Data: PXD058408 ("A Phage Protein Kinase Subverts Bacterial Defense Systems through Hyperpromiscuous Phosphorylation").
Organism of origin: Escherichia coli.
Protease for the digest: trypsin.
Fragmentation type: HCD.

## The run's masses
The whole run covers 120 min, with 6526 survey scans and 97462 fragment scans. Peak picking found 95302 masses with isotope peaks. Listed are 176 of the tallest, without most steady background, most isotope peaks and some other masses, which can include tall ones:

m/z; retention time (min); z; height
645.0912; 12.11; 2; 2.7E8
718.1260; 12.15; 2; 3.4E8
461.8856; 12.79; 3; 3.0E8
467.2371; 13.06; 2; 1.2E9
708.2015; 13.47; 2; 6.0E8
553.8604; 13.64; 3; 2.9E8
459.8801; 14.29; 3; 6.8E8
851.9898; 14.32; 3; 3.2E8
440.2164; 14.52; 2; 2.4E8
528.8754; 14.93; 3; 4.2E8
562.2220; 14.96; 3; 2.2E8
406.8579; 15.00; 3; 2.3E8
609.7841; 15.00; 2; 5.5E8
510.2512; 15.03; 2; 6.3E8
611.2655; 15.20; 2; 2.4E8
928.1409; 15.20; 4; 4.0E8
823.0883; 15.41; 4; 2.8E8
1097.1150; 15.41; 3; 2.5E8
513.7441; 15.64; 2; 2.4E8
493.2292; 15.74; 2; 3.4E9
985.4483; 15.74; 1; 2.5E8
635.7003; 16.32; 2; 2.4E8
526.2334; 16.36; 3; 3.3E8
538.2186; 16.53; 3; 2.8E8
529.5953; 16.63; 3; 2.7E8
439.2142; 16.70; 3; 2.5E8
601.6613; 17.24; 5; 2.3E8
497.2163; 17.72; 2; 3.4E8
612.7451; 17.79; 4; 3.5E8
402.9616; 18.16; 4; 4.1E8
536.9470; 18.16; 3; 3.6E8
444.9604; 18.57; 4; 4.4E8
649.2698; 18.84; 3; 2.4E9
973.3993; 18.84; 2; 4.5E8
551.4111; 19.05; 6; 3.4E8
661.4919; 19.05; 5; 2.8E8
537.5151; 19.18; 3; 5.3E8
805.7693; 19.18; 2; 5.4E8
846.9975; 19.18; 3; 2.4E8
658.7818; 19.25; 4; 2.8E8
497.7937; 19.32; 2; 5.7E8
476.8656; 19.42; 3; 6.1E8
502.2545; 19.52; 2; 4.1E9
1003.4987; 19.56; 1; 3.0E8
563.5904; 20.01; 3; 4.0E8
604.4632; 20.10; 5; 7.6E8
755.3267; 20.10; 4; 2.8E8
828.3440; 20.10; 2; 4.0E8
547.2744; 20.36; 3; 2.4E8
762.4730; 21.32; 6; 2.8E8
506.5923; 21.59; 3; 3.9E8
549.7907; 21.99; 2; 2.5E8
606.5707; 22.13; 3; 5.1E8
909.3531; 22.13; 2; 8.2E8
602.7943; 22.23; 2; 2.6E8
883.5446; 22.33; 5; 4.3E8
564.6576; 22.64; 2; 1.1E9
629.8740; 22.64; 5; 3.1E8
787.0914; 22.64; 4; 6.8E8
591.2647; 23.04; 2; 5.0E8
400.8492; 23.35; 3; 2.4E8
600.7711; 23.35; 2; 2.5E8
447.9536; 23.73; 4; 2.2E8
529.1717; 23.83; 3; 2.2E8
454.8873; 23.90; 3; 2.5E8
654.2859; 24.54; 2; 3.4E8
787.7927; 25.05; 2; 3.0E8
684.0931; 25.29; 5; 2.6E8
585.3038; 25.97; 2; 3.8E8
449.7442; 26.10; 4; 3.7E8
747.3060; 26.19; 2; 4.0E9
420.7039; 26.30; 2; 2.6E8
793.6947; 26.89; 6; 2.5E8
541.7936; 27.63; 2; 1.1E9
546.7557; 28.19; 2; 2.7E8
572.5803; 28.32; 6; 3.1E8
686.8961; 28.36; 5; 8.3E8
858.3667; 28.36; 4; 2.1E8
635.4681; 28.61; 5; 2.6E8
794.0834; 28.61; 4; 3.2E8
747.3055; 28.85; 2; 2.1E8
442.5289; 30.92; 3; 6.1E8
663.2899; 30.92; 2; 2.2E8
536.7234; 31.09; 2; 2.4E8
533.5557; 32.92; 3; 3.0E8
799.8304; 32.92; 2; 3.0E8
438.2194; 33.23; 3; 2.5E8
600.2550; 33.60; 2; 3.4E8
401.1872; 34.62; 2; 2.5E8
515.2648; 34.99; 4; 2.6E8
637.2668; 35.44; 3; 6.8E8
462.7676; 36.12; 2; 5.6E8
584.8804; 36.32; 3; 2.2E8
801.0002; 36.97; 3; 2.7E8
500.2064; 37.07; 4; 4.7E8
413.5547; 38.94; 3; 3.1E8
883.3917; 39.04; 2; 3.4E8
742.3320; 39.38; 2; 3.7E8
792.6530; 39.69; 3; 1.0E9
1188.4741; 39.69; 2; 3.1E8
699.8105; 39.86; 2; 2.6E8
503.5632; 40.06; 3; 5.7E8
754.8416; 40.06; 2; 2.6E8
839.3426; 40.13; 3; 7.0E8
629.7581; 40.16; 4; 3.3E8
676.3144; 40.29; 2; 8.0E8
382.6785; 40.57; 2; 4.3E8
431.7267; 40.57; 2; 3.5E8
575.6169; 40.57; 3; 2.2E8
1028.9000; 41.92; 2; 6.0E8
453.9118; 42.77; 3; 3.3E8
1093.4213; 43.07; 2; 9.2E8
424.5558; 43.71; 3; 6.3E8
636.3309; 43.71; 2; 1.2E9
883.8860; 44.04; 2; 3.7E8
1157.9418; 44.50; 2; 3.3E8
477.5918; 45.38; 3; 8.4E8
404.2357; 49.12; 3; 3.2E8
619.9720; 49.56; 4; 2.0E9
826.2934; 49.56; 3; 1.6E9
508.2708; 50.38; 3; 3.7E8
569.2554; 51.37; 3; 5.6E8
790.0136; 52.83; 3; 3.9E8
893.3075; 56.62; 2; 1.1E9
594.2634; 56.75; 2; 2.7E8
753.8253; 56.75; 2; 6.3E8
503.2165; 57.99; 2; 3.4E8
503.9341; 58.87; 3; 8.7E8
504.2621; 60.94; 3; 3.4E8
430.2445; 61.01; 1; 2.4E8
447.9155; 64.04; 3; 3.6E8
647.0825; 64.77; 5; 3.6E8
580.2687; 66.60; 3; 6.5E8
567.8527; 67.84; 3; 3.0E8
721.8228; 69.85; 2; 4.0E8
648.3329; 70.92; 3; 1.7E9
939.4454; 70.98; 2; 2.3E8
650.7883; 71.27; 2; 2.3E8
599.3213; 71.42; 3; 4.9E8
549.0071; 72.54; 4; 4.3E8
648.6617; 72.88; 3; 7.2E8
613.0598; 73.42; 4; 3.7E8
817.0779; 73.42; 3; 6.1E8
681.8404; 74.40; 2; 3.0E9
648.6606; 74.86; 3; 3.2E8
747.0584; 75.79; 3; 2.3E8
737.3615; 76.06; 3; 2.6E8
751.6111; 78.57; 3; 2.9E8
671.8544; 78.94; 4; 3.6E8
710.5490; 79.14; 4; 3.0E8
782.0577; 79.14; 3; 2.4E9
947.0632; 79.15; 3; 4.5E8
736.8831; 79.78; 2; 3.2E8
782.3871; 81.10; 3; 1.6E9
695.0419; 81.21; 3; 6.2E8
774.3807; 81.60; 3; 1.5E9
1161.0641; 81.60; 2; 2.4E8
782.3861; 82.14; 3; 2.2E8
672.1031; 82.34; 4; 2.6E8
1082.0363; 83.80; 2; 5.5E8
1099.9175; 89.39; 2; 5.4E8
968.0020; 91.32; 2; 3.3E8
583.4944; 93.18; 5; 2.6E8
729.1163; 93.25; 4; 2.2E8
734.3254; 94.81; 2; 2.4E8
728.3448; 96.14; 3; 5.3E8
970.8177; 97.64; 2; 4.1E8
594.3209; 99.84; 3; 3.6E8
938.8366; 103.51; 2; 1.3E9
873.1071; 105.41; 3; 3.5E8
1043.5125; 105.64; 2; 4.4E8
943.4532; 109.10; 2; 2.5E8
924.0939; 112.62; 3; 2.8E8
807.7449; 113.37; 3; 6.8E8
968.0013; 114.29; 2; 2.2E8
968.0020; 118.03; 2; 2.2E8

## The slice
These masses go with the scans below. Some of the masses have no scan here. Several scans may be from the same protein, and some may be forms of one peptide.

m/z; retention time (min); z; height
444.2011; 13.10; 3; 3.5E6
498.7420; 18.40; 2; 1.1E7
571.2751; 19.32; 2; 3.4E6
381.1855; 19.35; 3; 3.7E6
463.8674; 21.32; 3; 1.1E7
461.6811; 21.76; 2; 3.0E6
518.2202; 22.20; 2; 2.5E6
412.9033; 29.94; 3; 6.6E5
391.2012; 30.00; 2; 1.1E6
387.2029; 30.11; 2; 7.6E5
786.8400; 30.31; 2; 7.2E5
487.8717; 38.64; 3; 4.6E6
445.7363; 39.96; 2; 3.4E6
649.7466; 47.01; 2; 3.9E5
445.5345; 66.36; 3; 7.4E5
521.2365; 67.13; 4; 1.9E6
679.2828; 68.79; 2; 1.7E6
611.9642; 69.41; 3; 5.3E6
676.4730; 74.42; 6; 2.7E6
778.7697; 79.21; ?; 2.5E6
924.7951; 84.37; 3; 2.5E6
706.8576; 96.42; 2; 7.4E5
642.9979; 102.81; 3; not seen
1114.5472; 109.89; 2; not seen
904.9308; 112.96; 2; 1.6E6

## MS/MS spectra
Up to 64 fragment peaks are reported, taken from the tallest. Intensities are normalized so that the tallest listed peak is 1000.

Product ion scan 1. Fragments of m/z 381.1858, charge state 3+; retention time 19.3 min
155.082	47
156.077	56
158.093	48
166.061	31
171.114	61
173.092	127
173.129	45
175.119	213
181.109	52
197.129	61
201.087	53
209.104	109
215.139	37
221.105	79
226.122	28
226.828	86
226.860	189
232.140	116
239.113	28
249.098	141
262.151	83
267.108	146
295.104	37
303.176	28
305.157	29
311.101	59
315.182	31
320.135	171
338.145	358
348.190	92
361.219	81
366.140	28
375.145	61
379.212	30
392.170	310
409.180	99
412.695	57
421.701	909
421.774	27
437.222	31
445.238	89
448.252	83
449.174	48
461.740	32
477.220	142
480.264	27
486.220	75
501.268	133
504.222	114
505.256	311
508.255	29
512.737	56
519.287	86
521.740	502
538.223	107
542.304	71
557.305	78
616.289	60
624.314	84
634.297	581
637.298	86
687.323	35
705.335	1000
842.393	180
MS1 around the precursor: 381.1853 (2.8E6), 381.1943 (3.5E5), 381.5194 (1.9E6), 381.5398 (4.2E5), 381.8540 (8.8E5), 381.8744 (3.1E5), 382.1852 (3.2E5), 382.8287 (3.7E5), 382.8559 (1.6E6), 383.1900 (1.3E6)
Peak labels:
  175.119 y1+
  232.140 y2+
  392.170 y3+
  505.256 y4+
  634.297 y5+
  705.335 y6+
  842.393 y7+
  421.701 y7++
  486.220 y8++
  521.740 y9++
  171.114 b2+
  508.255 b5+
  637.298 b6+
  158.093 y1-NH3+
  375.145 y3-NH3+
  616.289 y5-H2O+
  687.323 y6-H2O+
  412.695 y7-H2O++
  477.220 y8-H2O++
  512.737 y9-H2O++
  173.092 internal AE-CO
  181.109 internal HA-CO
  201.087 internal AE
  209.104 internal HA
  239.113 internal EH-CO
  249.098 internal EH-H2O
  267.108 internal EH
  320.135 internal AEH-H2O
  338.145 internal AEH
  409.180 internal AEHA
First choice: VAEHAEIC(+57.02)GR, near certain, 99%
From: Isoleucine--tRNA ligase (ileS, P00956)

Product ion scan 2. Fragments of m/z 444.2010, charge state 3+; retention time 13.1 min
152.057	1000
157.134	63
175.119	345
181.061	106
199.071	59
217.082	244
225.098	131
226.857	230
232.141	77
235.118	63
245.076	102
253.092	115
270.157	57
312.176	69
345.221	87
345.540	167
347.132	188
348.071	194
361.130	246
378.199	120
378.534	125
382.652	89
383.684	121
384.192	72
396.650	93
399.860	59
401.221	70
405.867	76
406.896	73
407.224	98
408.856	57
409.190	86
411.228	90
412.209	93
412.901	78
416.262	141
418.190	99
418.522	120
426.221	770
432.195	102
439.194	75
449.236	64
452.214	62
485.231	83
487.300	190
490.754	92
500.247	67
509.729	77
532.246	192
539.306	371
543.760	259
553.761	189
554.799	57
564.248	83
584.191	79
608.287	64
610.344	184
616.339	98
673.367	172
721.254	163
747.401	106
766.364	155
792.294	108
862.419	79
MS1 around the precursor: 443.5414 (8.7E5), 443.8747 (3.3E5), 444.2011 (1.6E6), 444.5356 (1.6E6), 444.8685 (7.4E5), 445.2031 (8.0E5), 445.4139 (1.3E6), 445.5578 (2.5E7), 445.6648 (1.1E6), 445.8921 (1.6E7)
Peak labels:
  175.119 y1+
  312.176 y2+
  426.221 y4+
  539.306 y5+
  270.157 y5++
  610.344 y6+
  747.401 y7+
  862.419 y8+
  500.247 y9++
  543.760 y10++
  608.287 y11++
  245.076 b2+
  584.191 b5+
  721.254 b6+
  361.130 b6++
  792.294 b7+
  396.650 b7++
  409.190 y4-NH3+
  217.082 a2+
First choice: DESHDHAIGGHR, near certain, 99%
From: UvrABC system protein C (uvrC, P0A8G2)

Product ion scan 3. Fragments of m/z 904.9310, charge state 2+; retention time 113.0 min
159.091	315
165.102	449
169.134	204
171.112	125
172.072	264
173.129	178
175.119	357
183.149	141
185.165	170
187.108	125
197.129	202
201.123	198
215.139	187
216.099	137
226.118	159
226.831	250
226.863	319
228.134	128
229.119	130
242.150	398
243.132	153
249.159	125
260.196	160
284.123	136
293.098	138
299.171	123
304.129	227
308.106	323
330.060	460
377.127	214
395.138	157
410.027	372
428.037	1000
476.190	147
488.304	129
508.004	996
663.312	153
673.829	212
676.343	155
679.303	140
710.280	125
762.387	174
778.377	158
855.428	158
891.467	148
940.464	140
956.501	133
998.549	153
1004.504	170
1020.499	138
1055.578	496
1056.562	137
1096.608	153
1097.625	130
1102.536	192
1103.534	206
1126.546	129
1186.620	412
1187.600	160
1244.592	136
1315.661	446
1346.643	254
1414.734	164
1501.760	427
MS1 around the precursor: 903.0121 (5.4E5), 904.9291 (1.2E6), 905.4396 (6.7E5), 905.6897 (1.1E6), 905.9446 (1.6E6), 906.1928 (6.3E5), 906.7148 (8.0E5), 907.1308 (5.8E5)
Peak labels:
  260.196 y2+
  488.304 y4+
  998.549 y8+
  1055.578 y9+
  1186.620 y10+
  1315.661 y11+
  1414.734 y12+
  1501.760 y13+
  308.106 b2+
  395.138 b3+
  377.127 b3-H2O+
First choice: FC(+57.02)SVEMGSFYLDIIK, near certain, 99%
From: Isoleucine--tRNA ligase (ileS, P00956)

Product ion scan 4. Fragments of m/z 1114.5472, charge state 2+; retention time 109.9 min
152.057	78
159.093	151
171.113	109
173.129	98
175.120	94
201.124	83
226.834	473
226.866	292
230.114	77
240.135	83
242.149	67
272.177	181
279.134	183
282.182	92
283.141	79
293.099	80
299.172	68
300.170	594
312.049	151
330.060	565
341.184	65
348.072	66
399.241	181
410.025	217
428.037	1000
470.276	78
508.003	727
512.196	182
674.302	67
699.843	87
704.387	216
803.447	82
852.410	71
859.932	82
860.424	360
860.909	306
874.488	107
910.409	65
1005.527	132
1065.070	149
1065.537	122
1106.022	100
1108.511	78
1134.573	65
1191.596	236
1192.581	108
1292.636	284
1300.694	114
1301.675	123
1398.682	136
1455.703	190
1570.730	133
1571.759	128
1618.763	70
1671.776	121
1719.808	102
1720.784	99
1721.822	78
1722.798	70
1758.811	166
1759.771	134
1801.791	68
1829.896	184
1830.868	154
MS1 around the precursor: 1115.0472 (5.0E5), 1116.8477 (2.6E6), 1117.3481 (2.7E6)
Peak labels:
  704.387 y6+
  803.447 y7+
  874.488 y8+
  1005.527 y9+
  1134.573 y10+
  1191.596 y11+
  1292.636 y12+
  1455.703 y13+
  1570.730 y14+
  1671.776 y15+
  1758.811 y16+
  300.170 b2+
  399.241 b3+
  470.276 b4+
  272.177 a2+
  1106.022 precursor-NH3++
  159.093 imm(W)
First choice: LWVASTDYTGEMAVSDEILK, near certain, 99%
From: Isoleucine--tRNA ligase (ileS, P00956)

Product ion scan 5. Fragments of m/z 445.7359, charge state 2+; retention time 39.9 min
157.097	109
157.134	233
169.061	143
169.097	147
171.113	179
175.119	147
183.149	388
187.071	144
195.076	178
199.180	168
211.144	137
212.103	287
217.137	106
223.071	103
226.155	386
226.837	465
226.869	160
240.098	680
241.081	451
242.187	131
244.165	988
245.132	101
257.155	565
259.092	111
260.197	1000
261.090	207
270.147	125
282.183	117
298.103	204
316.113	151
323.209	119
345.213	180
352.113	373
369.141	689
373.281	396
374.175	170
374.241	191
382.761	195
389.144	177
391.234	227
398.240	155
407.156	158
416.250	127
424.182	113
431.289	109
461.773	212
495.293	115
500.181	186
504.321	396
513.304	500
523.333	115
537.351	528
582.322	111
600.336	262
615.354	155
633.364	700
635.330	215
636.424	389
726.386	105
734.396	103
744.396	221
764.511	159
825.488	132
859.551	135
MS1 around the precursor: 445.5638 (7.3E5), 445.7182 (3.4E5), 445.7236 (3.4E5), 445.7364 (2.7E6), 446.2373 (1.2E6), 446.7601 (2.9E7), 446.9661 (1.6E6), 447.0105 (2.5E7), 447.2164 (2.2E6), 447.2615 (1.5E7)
Peak labels:
  260.197 y2+
  373.281 y3+
  504.321 y4+
  633.364 y5+
  242.187 y2-H2O+
  615.354 y5-H2O+
  744.396 y6-NH3+
  240.098 b2-H2O+
  241.081 b2-NH3+
  369.141 b3-H2O+
  500.181 b4-H2O+
  374.175 internal EMI
First choice: EQEMIIK, near certain, 99%
From: LPS-assembly lipoprotein LptE (lptE, Q8XBN9)

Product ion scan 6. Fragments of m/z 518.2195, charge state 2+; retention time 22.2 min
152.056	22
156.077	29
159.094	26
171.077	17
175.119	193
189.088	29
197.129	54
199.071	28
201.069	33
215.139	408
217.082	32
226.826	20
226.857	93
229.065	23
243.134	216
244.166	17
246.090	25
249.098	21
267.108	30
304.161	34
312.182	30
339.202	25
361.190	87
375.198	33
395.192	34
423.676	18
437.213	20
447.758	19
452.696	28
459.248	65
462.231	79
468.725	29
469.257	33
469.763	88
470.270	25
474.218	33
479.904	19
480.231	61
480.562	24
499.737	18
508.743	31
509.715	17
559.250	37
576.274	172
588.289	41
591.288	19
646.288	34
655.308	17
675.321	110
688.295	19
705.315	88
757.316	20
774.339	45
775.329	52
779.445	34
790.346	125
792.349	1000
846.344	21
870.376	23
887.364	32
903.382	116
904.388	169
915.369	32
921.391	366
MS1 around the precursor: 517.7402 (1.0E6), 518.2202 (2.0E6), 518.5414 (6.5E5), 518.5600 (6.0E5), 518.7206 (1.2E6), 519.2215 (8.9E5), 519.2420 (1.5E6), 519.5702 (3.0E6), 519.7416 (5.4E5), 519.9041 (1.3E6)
Peak labels:
  175.119 y1+
  312.182 y2+
  459.248 y3+
  588.289 y4+
  675.321 y5+
  790.346 y6+
  904.388 y7+
  452.696 y7++
  246.090 b2+
  887.364 y7-NH3+
  229.065 b2-NH3+
  509.715 precursor-NH3++
First choice: MNDSEFHR, near certain, 99%
From: Iron-sulfur cluster assembly protein CyaY (cyaY, Q8XAP0)

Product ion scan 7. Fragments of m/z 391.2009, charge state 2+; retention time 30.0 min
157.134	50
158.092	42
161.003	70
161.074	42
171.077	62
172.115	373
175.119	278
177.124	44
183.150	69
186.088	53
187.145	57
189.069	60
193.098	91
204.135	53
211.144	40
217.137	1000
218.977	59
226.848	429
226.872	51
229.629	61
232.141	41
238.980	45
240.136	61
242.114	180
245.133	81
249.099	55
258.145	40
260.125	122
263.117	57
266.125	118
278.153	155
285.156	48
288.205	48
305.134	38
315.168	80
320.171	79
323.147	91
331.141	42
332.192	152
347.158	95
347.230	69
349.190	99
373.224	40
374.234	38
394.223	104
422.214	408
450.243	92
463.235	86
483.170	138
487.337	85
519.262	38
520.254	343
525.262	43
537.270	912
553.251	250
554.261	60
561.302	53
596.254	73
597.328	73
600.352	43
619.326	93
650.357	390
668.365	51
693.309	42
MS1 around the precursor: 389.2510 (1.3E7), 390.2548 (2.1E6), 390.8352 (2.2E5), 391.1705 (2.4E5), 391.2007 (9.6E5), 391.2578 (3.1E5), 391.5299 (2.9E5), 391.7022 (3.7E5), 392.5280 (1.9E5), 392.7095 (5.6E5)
Peak labels:
  278.153 y2+
  349.190 y3+
  450.243 y4+
  537.270 y5+
  650.357 y6+
  245.133 b2+
  519.262 y5-H2O+
  217.137 a2+
  242.114 internal STA-H2O
  260.125 internal STA
First choice: MISTAMK, near certain, 98%
From: Isoleucine--tRNA ligase (ileS, P00956)

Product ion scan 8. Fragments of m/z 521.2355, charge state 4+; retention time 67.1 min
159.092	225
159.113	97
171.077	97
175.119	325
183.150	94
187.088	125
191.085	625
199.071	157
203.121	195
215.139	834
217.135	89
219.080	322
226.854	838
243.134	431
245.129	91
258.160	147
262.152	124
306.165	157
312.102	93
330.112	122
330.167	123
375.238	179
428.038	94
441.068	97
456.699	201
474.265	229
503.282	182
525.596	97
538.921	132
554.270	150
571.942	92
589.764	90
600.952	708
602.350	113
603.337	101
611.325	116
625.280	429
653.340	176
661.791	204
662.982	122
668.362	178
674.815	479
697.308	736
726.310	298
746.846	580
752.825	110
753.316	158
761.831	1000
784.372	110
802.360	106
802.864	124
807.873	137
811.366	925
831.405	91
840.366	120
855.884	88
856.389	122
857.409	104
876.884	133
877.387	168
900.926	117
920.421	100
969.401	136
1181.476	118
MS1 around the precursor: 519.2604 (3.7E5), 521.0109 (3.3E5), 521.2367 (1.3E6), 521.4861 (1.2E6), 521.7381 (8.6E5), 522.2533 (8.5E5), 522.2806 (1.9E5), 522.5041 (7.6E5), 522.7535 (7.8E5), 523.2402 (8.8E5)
Peak labels:
  175.119 y1+
  262.152 y2+
  375.238 y3+
  969.401 y5+
  1181.476 y7+
  726.310 y9++
  761.831 y10++
  811.366 y11++
  876.884 y12++
  243.134 b2+
  330.167 b3+
  245.129 y2-NH3+
  752.825 y10-H2O++
  753.316 y10-NH3++
  802.360 y11-H2O++
  802.864 y11-NH3++
  215.139 a2+
  159.092 imm(W)
  877.387 y12++ M+1
First choice: IESMVANRPDWC(+305.07)ISR, very likely, 90%
From: Isoleucine--tRNA ligase (ileS, P00956)

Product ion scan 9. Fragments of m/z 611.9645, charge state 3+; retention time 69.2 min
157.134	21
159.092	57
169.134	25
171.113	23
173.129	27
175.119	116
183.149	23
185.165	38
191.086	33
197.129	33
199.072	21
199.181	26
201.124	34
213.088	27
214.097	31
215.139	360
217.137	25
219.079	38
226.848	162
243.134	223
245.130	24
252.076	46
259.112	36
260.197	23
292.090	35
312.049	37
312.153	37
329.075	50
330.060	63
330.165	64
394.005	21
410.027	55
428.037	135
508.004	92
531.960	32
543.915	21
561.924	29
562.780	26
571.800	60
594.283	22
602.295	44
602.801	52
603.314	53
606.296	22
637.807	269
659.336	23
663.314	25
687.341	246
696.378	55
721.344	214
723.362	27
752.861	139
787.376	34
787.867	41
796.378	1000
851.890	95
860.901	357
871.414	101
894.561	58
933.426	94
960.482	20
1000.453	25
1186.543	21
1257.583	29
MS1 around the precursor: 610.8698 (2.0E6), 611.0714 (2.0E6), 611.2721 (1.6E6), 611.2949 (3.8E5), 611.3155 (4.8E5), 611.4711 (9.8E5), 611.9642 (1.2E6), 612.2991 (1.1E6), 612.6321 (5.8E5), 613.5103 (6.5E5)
Relative to scan 8, the neutral mass is about 248.04 Da lighter. The peaks in common include that scan's b2+, b3+ and y1+. Shifted by that mass, divided by the ion's charge: scan 8's y5+ to 721.344, y7+ to 933.426, y10++ to 637.807, y11++ to 687.341, y12++ to 752.861.
Peak labels:
  175.119 y1+
  721.344 y5+
  933.426 y7+
  637.807 y10++
  687.341 y11++
  752.861 y12++
  796.378 y13++
  860.901 y14++
  243.134 b2+
  330.165 b3+
  1186.543 y9-NH3+
  1257.583 y10-NH3+
  787.376 y13-H2O++
  787.867 y13-NH3++
  851.890 y14-H2O++
  312.153 b3-H2O+
  215.139 a2+
  171.113 internal VA
  173.129 internal IS-CO
  191.086 internal SM-CO
  201.124 internal IS
  213.088 internal PD
  219.079 internal SM
  159.092 imm(W)
First choice: IESMVANRPDWC(+57.02)ISR, near certain, 99%
From: Isoleucine--tRNA ligase (ileS, P00956)

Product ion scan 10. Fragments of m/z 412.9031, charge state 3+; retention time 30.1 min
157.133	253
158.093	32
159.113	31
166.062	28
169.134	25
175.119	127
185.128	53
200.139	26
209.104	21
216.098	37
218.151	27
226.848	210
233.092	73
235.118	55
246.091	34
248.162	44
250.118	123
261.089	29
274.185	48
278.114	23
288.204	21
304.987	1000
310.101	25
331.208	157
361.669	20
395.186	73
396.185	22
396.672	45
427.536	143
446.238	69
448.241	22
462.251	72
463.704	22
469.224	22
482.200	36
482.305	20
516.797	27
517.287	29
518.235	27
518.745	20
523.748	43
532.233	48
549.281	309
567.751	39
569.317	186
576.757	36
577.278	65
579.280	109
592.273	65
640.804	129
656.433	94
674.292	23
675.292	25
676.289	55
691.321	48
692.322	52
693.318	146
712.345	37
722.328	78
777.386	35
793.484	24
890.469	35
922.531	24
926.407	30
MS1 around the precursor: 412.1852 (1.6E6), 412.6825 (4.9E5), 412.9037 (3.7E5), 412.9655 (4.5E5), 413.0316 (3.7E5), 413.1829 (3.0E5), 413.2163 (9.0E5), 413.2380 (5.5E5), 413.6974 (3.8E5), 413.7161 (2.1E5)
Peak labels: no ion series assigned
First choice: no reliable match

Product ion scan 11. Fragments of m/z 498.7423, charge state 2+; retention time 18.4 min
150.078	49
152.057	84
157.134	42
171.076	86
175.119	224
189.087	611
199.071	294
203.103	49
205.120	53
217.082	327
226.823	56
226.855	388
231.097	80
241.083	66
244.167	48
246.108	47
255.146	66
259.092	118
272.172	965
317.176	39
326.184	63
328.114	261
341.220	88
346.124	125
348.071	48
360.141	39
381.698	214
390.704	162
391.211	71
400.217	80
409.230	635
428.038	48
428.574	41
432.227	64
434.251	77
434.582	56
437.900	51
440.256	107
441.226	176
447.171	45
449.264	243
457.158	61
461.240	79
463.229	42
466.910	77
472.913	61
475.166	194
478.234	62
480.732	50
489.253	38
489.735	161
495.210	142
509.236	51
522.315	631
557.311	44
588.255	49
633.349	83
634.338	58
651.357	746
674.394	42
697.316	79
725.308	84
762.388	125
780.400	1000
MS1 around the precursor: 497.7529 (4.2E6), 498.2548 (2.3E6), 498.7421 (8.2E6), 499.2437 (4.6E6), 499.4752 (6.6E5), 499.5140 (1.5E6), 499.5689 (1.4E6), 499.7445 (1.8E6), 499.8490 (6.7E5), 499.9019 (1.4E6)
Peak labels:
  175.119 y1+
  272.172 y2+
  409.230 y3+
  522.315 y4+
  651.357 y5+
  326.184 y5++
  780.400 y6+
  390.704 y6++
  441.226 y7++
  217.082 b2+
  346.124 b3+
  475.166 b4+
  588.255 b5+
  725.308 b6+
  255.146 y2-NH3+
  633.349 y5-H2O+
  317.176 y5-H2O++
  762.388 y6-H2O+
  381.698 y6-H2O++
  432.227 y7-H2O++
  199.071 b2-H2O+
  328.114 b3-H2O+
  457.158 b4-H2O+
  189.087 a2+
  447.171 a4+
  697.316 a6+
  489.735 precursor-H2O++
  203.103 internal TE-CO
  231.097 internal TE
  241.083 internal EE-H2O
  259.092 internal EE
  360.141 internal TEE
  509.236 internal EELH
First choice: DTEELHPR, near certain, 99%
From: Isoleucine--tRNA ligase (ileS, P00956)

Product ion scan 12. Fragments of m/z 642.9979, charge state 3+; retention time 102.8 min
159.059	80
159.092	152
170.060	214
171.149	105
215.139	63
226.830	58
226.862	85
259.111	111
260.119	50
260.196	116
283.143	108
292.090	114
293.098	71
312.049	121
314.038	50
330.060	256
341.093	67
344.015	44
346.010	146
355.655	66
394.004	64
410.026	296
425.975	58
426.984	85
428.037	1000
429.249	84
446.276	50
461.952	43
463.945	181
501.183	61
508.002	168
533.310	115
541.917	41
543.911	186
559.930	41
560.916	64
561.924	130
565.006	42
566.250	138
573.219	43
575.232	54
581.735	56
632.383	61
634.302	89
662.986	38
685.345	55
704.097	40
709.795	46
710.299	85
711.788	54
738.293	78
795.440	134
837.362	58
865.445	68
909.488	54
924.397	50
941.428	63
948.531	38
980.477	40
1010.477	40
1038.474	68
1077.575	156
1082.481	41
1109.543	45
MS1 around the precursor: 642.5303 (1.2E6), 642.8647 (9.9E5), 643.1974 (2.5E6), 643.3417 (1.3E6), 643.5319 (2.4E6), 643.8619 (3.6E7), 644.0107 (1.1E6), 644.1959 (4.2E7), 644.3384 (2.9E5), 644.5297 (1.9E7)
Peak labels: no ion series assigned
First choice: unknown

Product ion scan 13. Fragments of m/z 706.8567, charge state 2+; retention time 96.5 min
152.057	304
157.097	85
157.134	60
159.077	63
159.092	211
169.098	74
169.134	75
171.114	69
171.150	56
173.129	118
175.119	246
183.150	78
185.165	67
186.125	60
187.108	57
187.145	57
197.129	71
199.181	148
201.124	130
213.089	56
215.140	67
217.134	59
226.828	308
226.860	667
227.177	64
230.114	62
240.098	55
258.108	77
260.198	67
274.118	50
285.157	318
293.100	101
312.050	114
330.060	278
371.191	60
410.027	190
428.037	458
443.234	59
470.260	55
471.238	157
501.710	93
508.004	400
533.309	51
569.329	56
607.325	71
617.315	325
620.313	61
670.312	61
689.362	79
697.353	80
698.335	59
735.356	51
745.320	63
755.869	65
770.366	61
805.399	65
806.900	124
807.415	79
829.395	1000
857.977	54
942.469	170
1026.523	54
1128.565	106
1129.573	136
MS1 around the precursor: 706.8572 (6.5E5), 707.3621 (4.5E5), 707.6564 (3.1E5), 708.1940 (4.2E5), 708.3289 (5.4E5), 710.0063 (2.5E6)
Peak labels:
  175.119 y1+
  617.315 y5+
  829.395 y7+
  942.469 y8+
  1128.565 y9+
  157.097 b2+
  285.157 b3+
  471.238 b4+
  698.335 precursor-NH3++
  159.092 imm(W)
  1129.573 y9+ M+1
First choice: GVQWIPDWGQAR, near certain, 99%
From: Isoleucine--tRNA ligase (ileS, P00956)

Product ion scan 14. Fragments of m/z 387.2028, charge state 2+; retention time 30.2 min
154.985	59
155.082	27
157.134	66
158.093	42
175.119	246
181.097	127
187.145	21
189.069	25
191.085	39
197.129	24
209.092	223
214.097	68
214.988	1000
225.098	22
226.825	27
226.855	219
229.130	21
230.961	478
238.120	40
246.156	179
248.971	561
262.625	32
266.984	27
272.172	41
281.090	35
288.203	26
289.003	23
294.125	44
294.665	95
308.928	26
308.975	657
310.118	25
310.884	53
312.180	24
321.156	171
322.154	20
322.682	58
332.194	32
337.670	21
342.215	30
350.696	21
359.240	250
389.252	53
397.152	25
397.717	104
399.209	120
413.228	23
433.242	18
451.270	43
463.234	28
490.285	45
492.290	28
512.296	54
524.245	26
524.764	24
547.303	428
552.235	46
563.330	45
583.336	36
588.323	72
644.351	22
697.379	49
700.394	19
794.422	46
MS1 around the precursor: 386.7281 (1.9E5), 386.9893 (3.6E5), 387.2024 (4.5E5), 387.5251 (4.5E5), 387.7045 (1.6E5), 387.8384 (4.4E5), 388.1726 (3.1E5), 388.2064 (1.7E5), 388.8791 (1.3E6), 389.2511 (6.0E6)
Peak labels:
  175.119 y1+
  246.156 y2+
  359.240 y3+
  490.285 y4+
  547.303 y5+
  644.351 y6+
  322.682 y6++
  158.093 y1-NH3+
  229.130 y2-NH3+
  342.215 y3-NH3+
  209.092 b2-H2O+
  397.152 b4-H2O+
  399.209 internal PGML
First choice: EPGMLAR, near certain, 99%
From: Isoleucine--tRNA ligase (ileS, P00956)

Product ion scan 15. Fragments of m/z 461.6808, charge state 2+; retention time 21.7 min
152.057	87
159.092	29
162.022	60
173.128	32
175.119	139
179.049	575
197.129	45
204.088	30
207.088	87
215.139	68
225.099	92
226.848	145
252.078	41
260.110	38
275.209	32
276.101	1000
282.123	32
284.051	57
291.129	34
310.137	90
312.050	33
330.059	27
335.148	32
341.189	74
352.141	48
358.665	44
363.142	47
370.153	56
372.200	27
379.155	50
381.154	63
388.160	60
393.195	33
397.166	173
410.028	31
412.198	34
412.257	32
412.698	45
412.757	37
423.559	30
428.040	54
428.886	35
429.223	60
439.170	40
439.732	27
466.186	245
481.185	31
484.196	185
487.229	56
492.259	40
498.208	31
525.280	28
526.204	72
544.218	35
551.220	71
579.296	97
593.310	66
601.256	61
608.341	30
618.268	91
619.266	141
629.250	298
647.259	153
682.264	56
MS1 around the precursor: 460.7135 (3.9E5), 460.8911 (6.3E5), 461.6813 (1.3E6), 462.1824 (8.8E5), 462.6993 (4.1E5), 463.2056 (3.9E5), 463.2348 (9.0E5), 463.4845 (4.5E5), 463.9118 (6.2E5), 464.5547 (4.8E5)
Peak labels:
  179.049 y1+
  276.101 y2+
  439.170 y3+
  526.204 y4+
  260.110 b2+
  397.166 b3+
  484.196 b4+
  647.259 b5+
  379.155 b3-H2O+
  466.186 b4-H2O+
  629.250 b5-H2O+
  619.266 a5+
  207.088 internal HS-H2O
  225.099 internal HS
  370.153 internal HSY-H2O
  388.160 internal HSY
First choice: MQHSYPC(+57.02), very likely, 95%
From: Isoleucine--tRNA ligase (ileS, P00956)

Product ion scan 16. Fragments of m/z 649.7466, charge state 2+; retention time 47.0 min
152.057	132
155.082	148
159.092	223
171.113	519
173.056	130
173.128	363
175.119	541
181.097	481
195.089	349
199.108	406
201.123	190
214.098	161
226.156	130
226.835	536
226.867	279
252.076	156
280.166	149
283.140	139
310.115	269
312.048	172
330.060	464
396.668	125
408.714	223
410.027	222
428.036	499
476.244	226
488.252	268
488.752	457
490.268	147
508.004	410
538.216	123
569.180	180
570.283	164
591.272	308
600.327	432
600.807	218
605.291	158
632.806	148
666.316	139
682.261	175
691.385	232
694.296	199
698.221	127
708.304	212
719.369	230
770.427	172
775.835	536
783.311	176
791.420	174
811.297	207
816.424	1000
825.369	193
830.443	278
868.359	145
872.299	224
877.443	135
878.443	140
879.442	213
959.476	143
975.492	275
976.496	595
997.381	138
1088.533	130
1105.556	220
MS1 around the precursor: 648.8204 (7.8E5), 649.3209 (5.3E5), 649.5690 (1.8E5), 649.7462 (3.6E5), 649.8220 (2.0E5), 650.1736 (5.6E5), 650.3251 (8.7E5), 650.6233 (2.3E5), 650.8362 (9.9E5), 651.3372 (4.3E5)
Peak labels:
  175.119 y1+
  698.221 y3+
  811.297 y4+
  997.381 y5+
  173.056 b2+
  159.092 imm(W)
First choice: GDEWIC(+305.07)DR, toss-up, 40%
From: Iron-sulfur cluster assembly protein CyaY (cyaY, Q8XAP0), if the peptide is right

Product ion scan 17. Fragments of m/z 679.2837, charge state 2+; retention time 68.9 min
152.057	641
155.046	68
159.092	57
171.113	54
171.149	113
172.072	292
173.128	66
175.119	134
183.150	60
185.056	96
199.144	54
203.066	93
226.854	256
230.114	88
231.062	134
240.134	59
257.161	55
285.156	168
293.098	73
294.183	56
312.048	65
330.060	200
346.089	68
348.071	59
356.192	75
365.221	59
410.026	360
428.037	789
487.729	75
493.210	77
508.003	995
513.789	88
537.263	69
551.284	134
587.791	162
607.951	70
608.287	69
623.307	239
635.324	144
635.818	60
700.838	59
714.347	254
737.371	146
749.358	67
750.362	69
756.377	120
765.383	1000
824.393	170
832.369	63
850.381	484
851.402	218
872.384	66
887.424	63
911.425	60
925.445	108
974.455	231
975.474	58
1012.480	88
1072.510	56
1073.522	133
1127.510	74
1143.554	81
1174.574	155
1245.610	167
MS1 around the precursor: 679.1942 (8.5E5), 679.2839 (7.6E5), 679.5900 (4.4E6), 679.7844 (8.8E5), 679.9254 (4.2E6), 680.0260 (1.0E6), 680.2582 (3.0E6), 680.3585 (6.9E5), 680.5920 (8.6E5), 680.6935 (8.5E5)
Peak labels:
  294.183 y2+
  365.221 y3+
  551.284 y5+
  737.371 y6+
  824.393 y7+
  925.445 y8+
  1012.480 y9+
  1127.510 y10+
  231.062 b2+
  346.089 b3+
  203.066 a2+
  159.092 imm(W)
First choice: DDDSTSWGEAFK, very likely, 90%
From: Glucans biosynthesis glucosyltransferase H (mdoH, P62518)

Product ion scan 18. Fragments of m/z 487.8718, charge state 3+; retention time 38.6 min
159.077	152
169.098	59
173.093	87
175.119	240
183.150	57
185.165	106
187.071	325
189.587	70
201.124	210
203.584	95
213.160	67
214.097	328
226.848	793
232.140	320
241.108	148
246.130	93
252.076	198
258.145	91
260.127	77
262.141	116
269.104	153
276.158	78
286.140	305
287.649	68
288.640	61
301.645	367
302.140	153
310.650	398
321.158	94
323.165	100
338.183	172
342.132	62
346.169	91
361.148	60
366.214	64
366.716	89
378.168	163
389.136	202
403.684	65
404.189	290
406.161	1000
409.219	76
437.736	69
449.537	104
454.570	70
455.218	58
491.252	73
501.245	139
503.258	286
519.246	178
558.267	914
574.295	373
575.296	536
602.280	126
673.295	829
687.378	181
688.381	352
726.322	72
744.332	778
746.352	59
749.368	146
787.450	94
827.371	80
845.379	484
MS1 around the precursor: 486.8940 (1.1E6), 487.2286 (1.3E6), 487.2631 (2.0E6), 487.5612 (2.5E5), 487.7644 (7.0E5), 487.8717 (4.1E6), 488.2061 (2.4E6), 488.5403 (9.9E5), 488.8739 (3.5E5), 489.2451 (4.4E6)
Peak labels: no ion series assigned
First choice: unassigned

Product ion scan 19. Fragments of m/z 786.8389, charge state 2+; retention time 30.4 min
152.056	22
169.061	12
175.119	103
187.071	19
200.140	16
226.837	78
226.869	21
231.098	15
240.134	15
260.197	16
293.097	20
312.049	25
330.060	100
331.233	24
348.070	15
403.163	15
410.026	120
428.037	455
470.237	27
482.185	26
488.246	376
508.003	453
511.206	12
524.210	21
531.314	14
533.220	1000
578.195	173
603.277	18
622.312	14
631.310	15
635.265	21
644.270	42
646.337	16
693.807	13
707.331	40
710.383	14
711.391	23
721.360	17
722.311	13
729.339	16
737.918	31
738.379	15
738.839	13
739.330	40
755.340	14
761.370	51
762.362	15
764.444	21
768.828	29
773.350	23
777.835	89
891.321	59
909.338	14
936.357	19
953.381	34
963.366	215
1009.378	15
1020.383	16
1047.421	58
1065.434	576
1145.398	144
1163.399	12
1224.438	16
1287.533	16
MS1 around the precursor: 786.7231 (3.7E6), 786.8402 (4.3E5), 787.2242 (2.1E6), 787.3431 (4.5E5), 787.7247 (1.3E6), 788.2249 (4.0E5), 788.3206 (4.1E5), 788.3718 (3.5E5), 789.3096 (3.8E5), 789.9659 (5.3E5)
Peak labels: no ion series assigned
First choice: unidentified

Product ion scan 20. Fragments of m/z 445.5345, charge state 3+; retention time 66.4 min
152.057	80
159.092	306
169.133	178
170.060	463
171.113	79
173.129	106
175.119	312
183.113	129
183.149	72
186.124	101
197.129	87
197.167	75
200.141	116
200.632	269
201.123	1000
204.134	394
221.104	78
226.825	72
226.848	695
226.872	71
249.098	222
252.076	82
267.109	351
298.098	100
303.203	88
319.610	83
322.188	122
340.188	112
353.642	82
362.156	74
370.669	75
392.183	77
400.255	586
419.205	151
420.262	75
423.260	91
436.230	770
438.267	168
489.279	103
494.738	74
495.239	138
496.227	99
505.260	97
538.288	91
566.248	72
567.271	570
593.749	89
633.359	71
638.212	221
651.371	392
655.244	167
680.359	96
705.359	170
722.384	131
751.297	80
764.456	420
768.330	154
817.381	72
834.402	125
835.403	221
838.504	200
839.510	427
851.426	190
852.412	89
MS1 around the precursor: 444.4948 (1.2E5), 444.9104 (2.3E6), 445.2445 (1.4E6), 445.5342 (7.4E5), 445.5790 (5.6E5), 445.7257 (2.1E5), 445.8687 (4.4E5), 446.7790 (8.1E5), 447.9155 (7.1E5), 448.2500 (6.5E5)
Peak labels:
  175.119 y1+
  322.188 y2+
  436.230 y3+
  567.271 y4+
  680.359 y5+
  851.426 y7+
  494.738 y8++
  655.244 b5+
  768.330 b6+
  419.205 y3-NH3+
  834.402 y7-NH3+
  566.248 y9-NH3++
  638.212 b5-NH3+
  319.610 b5-NH3++
  751.297 b6-NH3+
  159.092 imm(W)
First choice: WC(+57.02)HGNLMNFR, near certain, 99%
From: Glucans biosynthesis glucosyltransferase H (mdoH, P62518)
Likely also present: DLEHPIEVPVGK, 3+, precursor 444.91. Ions: y2+ 204.134, y3+ 303.203, y4+ 400.255, b6+ 705.359, y8+ 838.504

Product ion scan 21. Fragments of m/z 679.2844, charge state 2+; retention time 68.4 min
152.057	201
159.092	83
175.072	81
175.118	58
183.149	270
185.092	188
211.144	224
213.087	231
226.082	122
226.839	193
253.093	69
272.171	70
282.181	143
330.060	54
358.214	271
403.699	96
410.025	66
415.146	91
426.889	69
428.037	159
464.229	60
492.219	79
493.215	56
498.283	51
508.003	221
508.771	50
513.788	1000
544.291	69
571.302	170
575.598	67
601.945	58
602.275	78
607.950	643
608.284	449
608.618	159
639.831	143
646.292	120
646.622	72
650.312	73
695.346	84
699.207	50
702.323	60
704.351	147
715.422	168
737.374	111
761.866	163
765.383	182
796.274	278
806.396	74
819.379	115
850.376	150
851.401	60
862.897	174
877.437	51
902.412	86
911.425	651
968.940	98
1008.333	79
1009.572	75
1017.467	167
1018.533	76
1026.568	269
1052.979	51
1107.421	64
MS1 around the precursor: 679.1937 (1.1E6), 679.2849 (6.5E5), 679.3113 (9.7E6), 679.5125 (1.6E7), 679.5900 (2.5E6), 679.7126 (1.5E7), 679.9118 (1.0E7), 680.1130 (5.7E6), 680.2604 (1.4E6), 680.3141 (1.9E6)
Peak labels:
  737.374 y6+
  806.396 y7-H2O+
  403.699 y7-H2O++
  159.092 imm(W)
First choice: DDDSTSWGEAFK, toss-up, 60%
From: Glucans biosynthesis glucosyltransferase H (mdoH, P62518), if the peptide is right

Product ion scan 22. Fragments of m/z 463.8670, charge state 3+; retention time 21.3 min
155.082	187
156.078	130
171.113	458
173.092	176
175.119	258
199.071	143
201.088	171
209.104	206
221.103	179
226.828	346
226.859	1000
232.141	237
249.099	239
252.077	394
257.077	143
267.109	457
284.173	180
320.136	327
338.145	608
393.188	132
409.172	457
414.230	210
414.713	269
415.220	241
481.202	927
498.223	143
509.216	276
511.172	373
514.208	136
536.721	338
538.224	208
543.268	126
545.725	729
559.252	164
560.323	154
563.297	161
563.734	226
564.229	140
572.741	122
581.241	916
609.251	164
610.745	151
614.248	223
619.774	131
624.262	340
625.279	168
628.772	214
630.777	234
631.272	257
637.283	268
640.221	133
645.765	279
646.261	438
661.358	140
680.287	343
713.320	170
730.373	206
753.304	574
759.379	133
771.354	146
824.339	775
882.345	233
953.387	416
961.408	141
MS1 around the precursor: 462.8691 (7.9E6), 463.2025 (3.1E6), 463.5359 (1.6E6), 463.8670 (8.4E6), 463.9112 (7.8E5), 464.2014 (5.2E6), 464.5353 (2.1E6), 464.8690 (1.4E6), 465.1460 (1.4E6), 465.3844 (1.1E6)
Compared with scan 1, this peptide measures about 248.04 Da heavier. Shared peaks include scan 1's b2+, y1+ and y2+. Shifted by that mass, divided by the ion's charge: that scan's y3+ to 640.221, y4+ to 753.304, y5+ to 882.345, y6+ to 953.387, y7++ to 545.725.
Peak labels:
  175.119 y1+
  232.141 y2+
  640.221 y3+
  753.304 y4+
  882.345 y5+
  953.387 y6+
  545.725 y7++
  645.765 y9++
  171.113 b2+
  536.721 y7-H2O++
  320.136 internal AEH-H2O
  338.145 internal AEH
First choice: VAEHAEIC(+305.07)GR, very likely, 90%
From: Isoleucine--tRNA ligase (ileS, P00956)

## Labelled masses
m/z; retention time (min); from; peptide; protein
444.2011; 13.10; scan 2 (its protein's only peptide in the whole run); DESHDHAIGGHR; uvrC (rests on one peptide)
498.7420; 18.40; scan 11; DTEELHPR; ileS
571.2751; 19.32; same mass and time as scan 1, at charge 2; VAEHAEIC(+57.02)GR; ileS
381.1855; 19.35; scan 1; VAEHAEIC(+57.02)GR; ileS
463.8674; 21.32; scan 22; VAEHAEIC(+305.07)GR; ileS
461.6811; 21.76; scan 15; MQHSYPC(+57.02); ileS
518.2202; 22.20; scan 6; MNDSEFHR; cyaY
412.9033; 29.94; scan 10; not assigned; -
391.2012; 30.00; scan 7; MISTAMK; ileS
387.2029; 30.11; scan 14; EPGMLAR; ileS
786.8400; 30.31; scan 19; not assigned; -
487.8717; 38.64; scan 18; not assigned; -
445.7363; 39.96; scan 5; EQEMIIK; lptE
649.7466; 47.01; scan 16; GDEWIC(+305.07)DR (only a guess); cyaY, if the peptide is right
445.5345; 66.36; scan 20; WC(+57.02)HGNLMNFR; mdoH
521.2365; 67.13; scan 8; IESMVANRPDWC(+305.07)ISR; ileS
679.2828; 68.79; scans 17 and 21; DDDSTSWGEAFK; mdoH
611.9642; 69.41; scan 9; IESMVANRPDWC(+57.02)ISR; ileS
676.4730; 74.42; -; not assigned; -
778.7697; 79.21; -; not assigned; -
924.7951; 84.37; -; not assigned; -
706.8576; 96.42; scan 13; GVQWIPDWGQAR; ileS
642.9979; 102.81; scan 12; not assigned; -
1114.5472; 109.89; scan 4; LWVASTDYTGEMAVSDEILK; ileS
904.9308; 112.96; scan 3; FC(+57.02)SVEMGSFYLDIIK; ileS

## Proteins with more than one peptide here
- Scans 1, 3, 4, 7, 8, 9, 11, 13, 14, 15 and 22: 9 peptides of Isoleucine--tRNA ligase (ileS, P00956). These scans cover residues 25-31, 399-405, 440-466, 481-488, 575-581, 627-646, 718-732 and 914-923 of its 938 residues.
- Scans 17 and 20: 2 peptides of Glucans biosynthesis glucosyltransferase H (mdoH, P62518). These scans cover residues 490-499 and 646-657 of its 847 residues. Scan 21 may belong here too.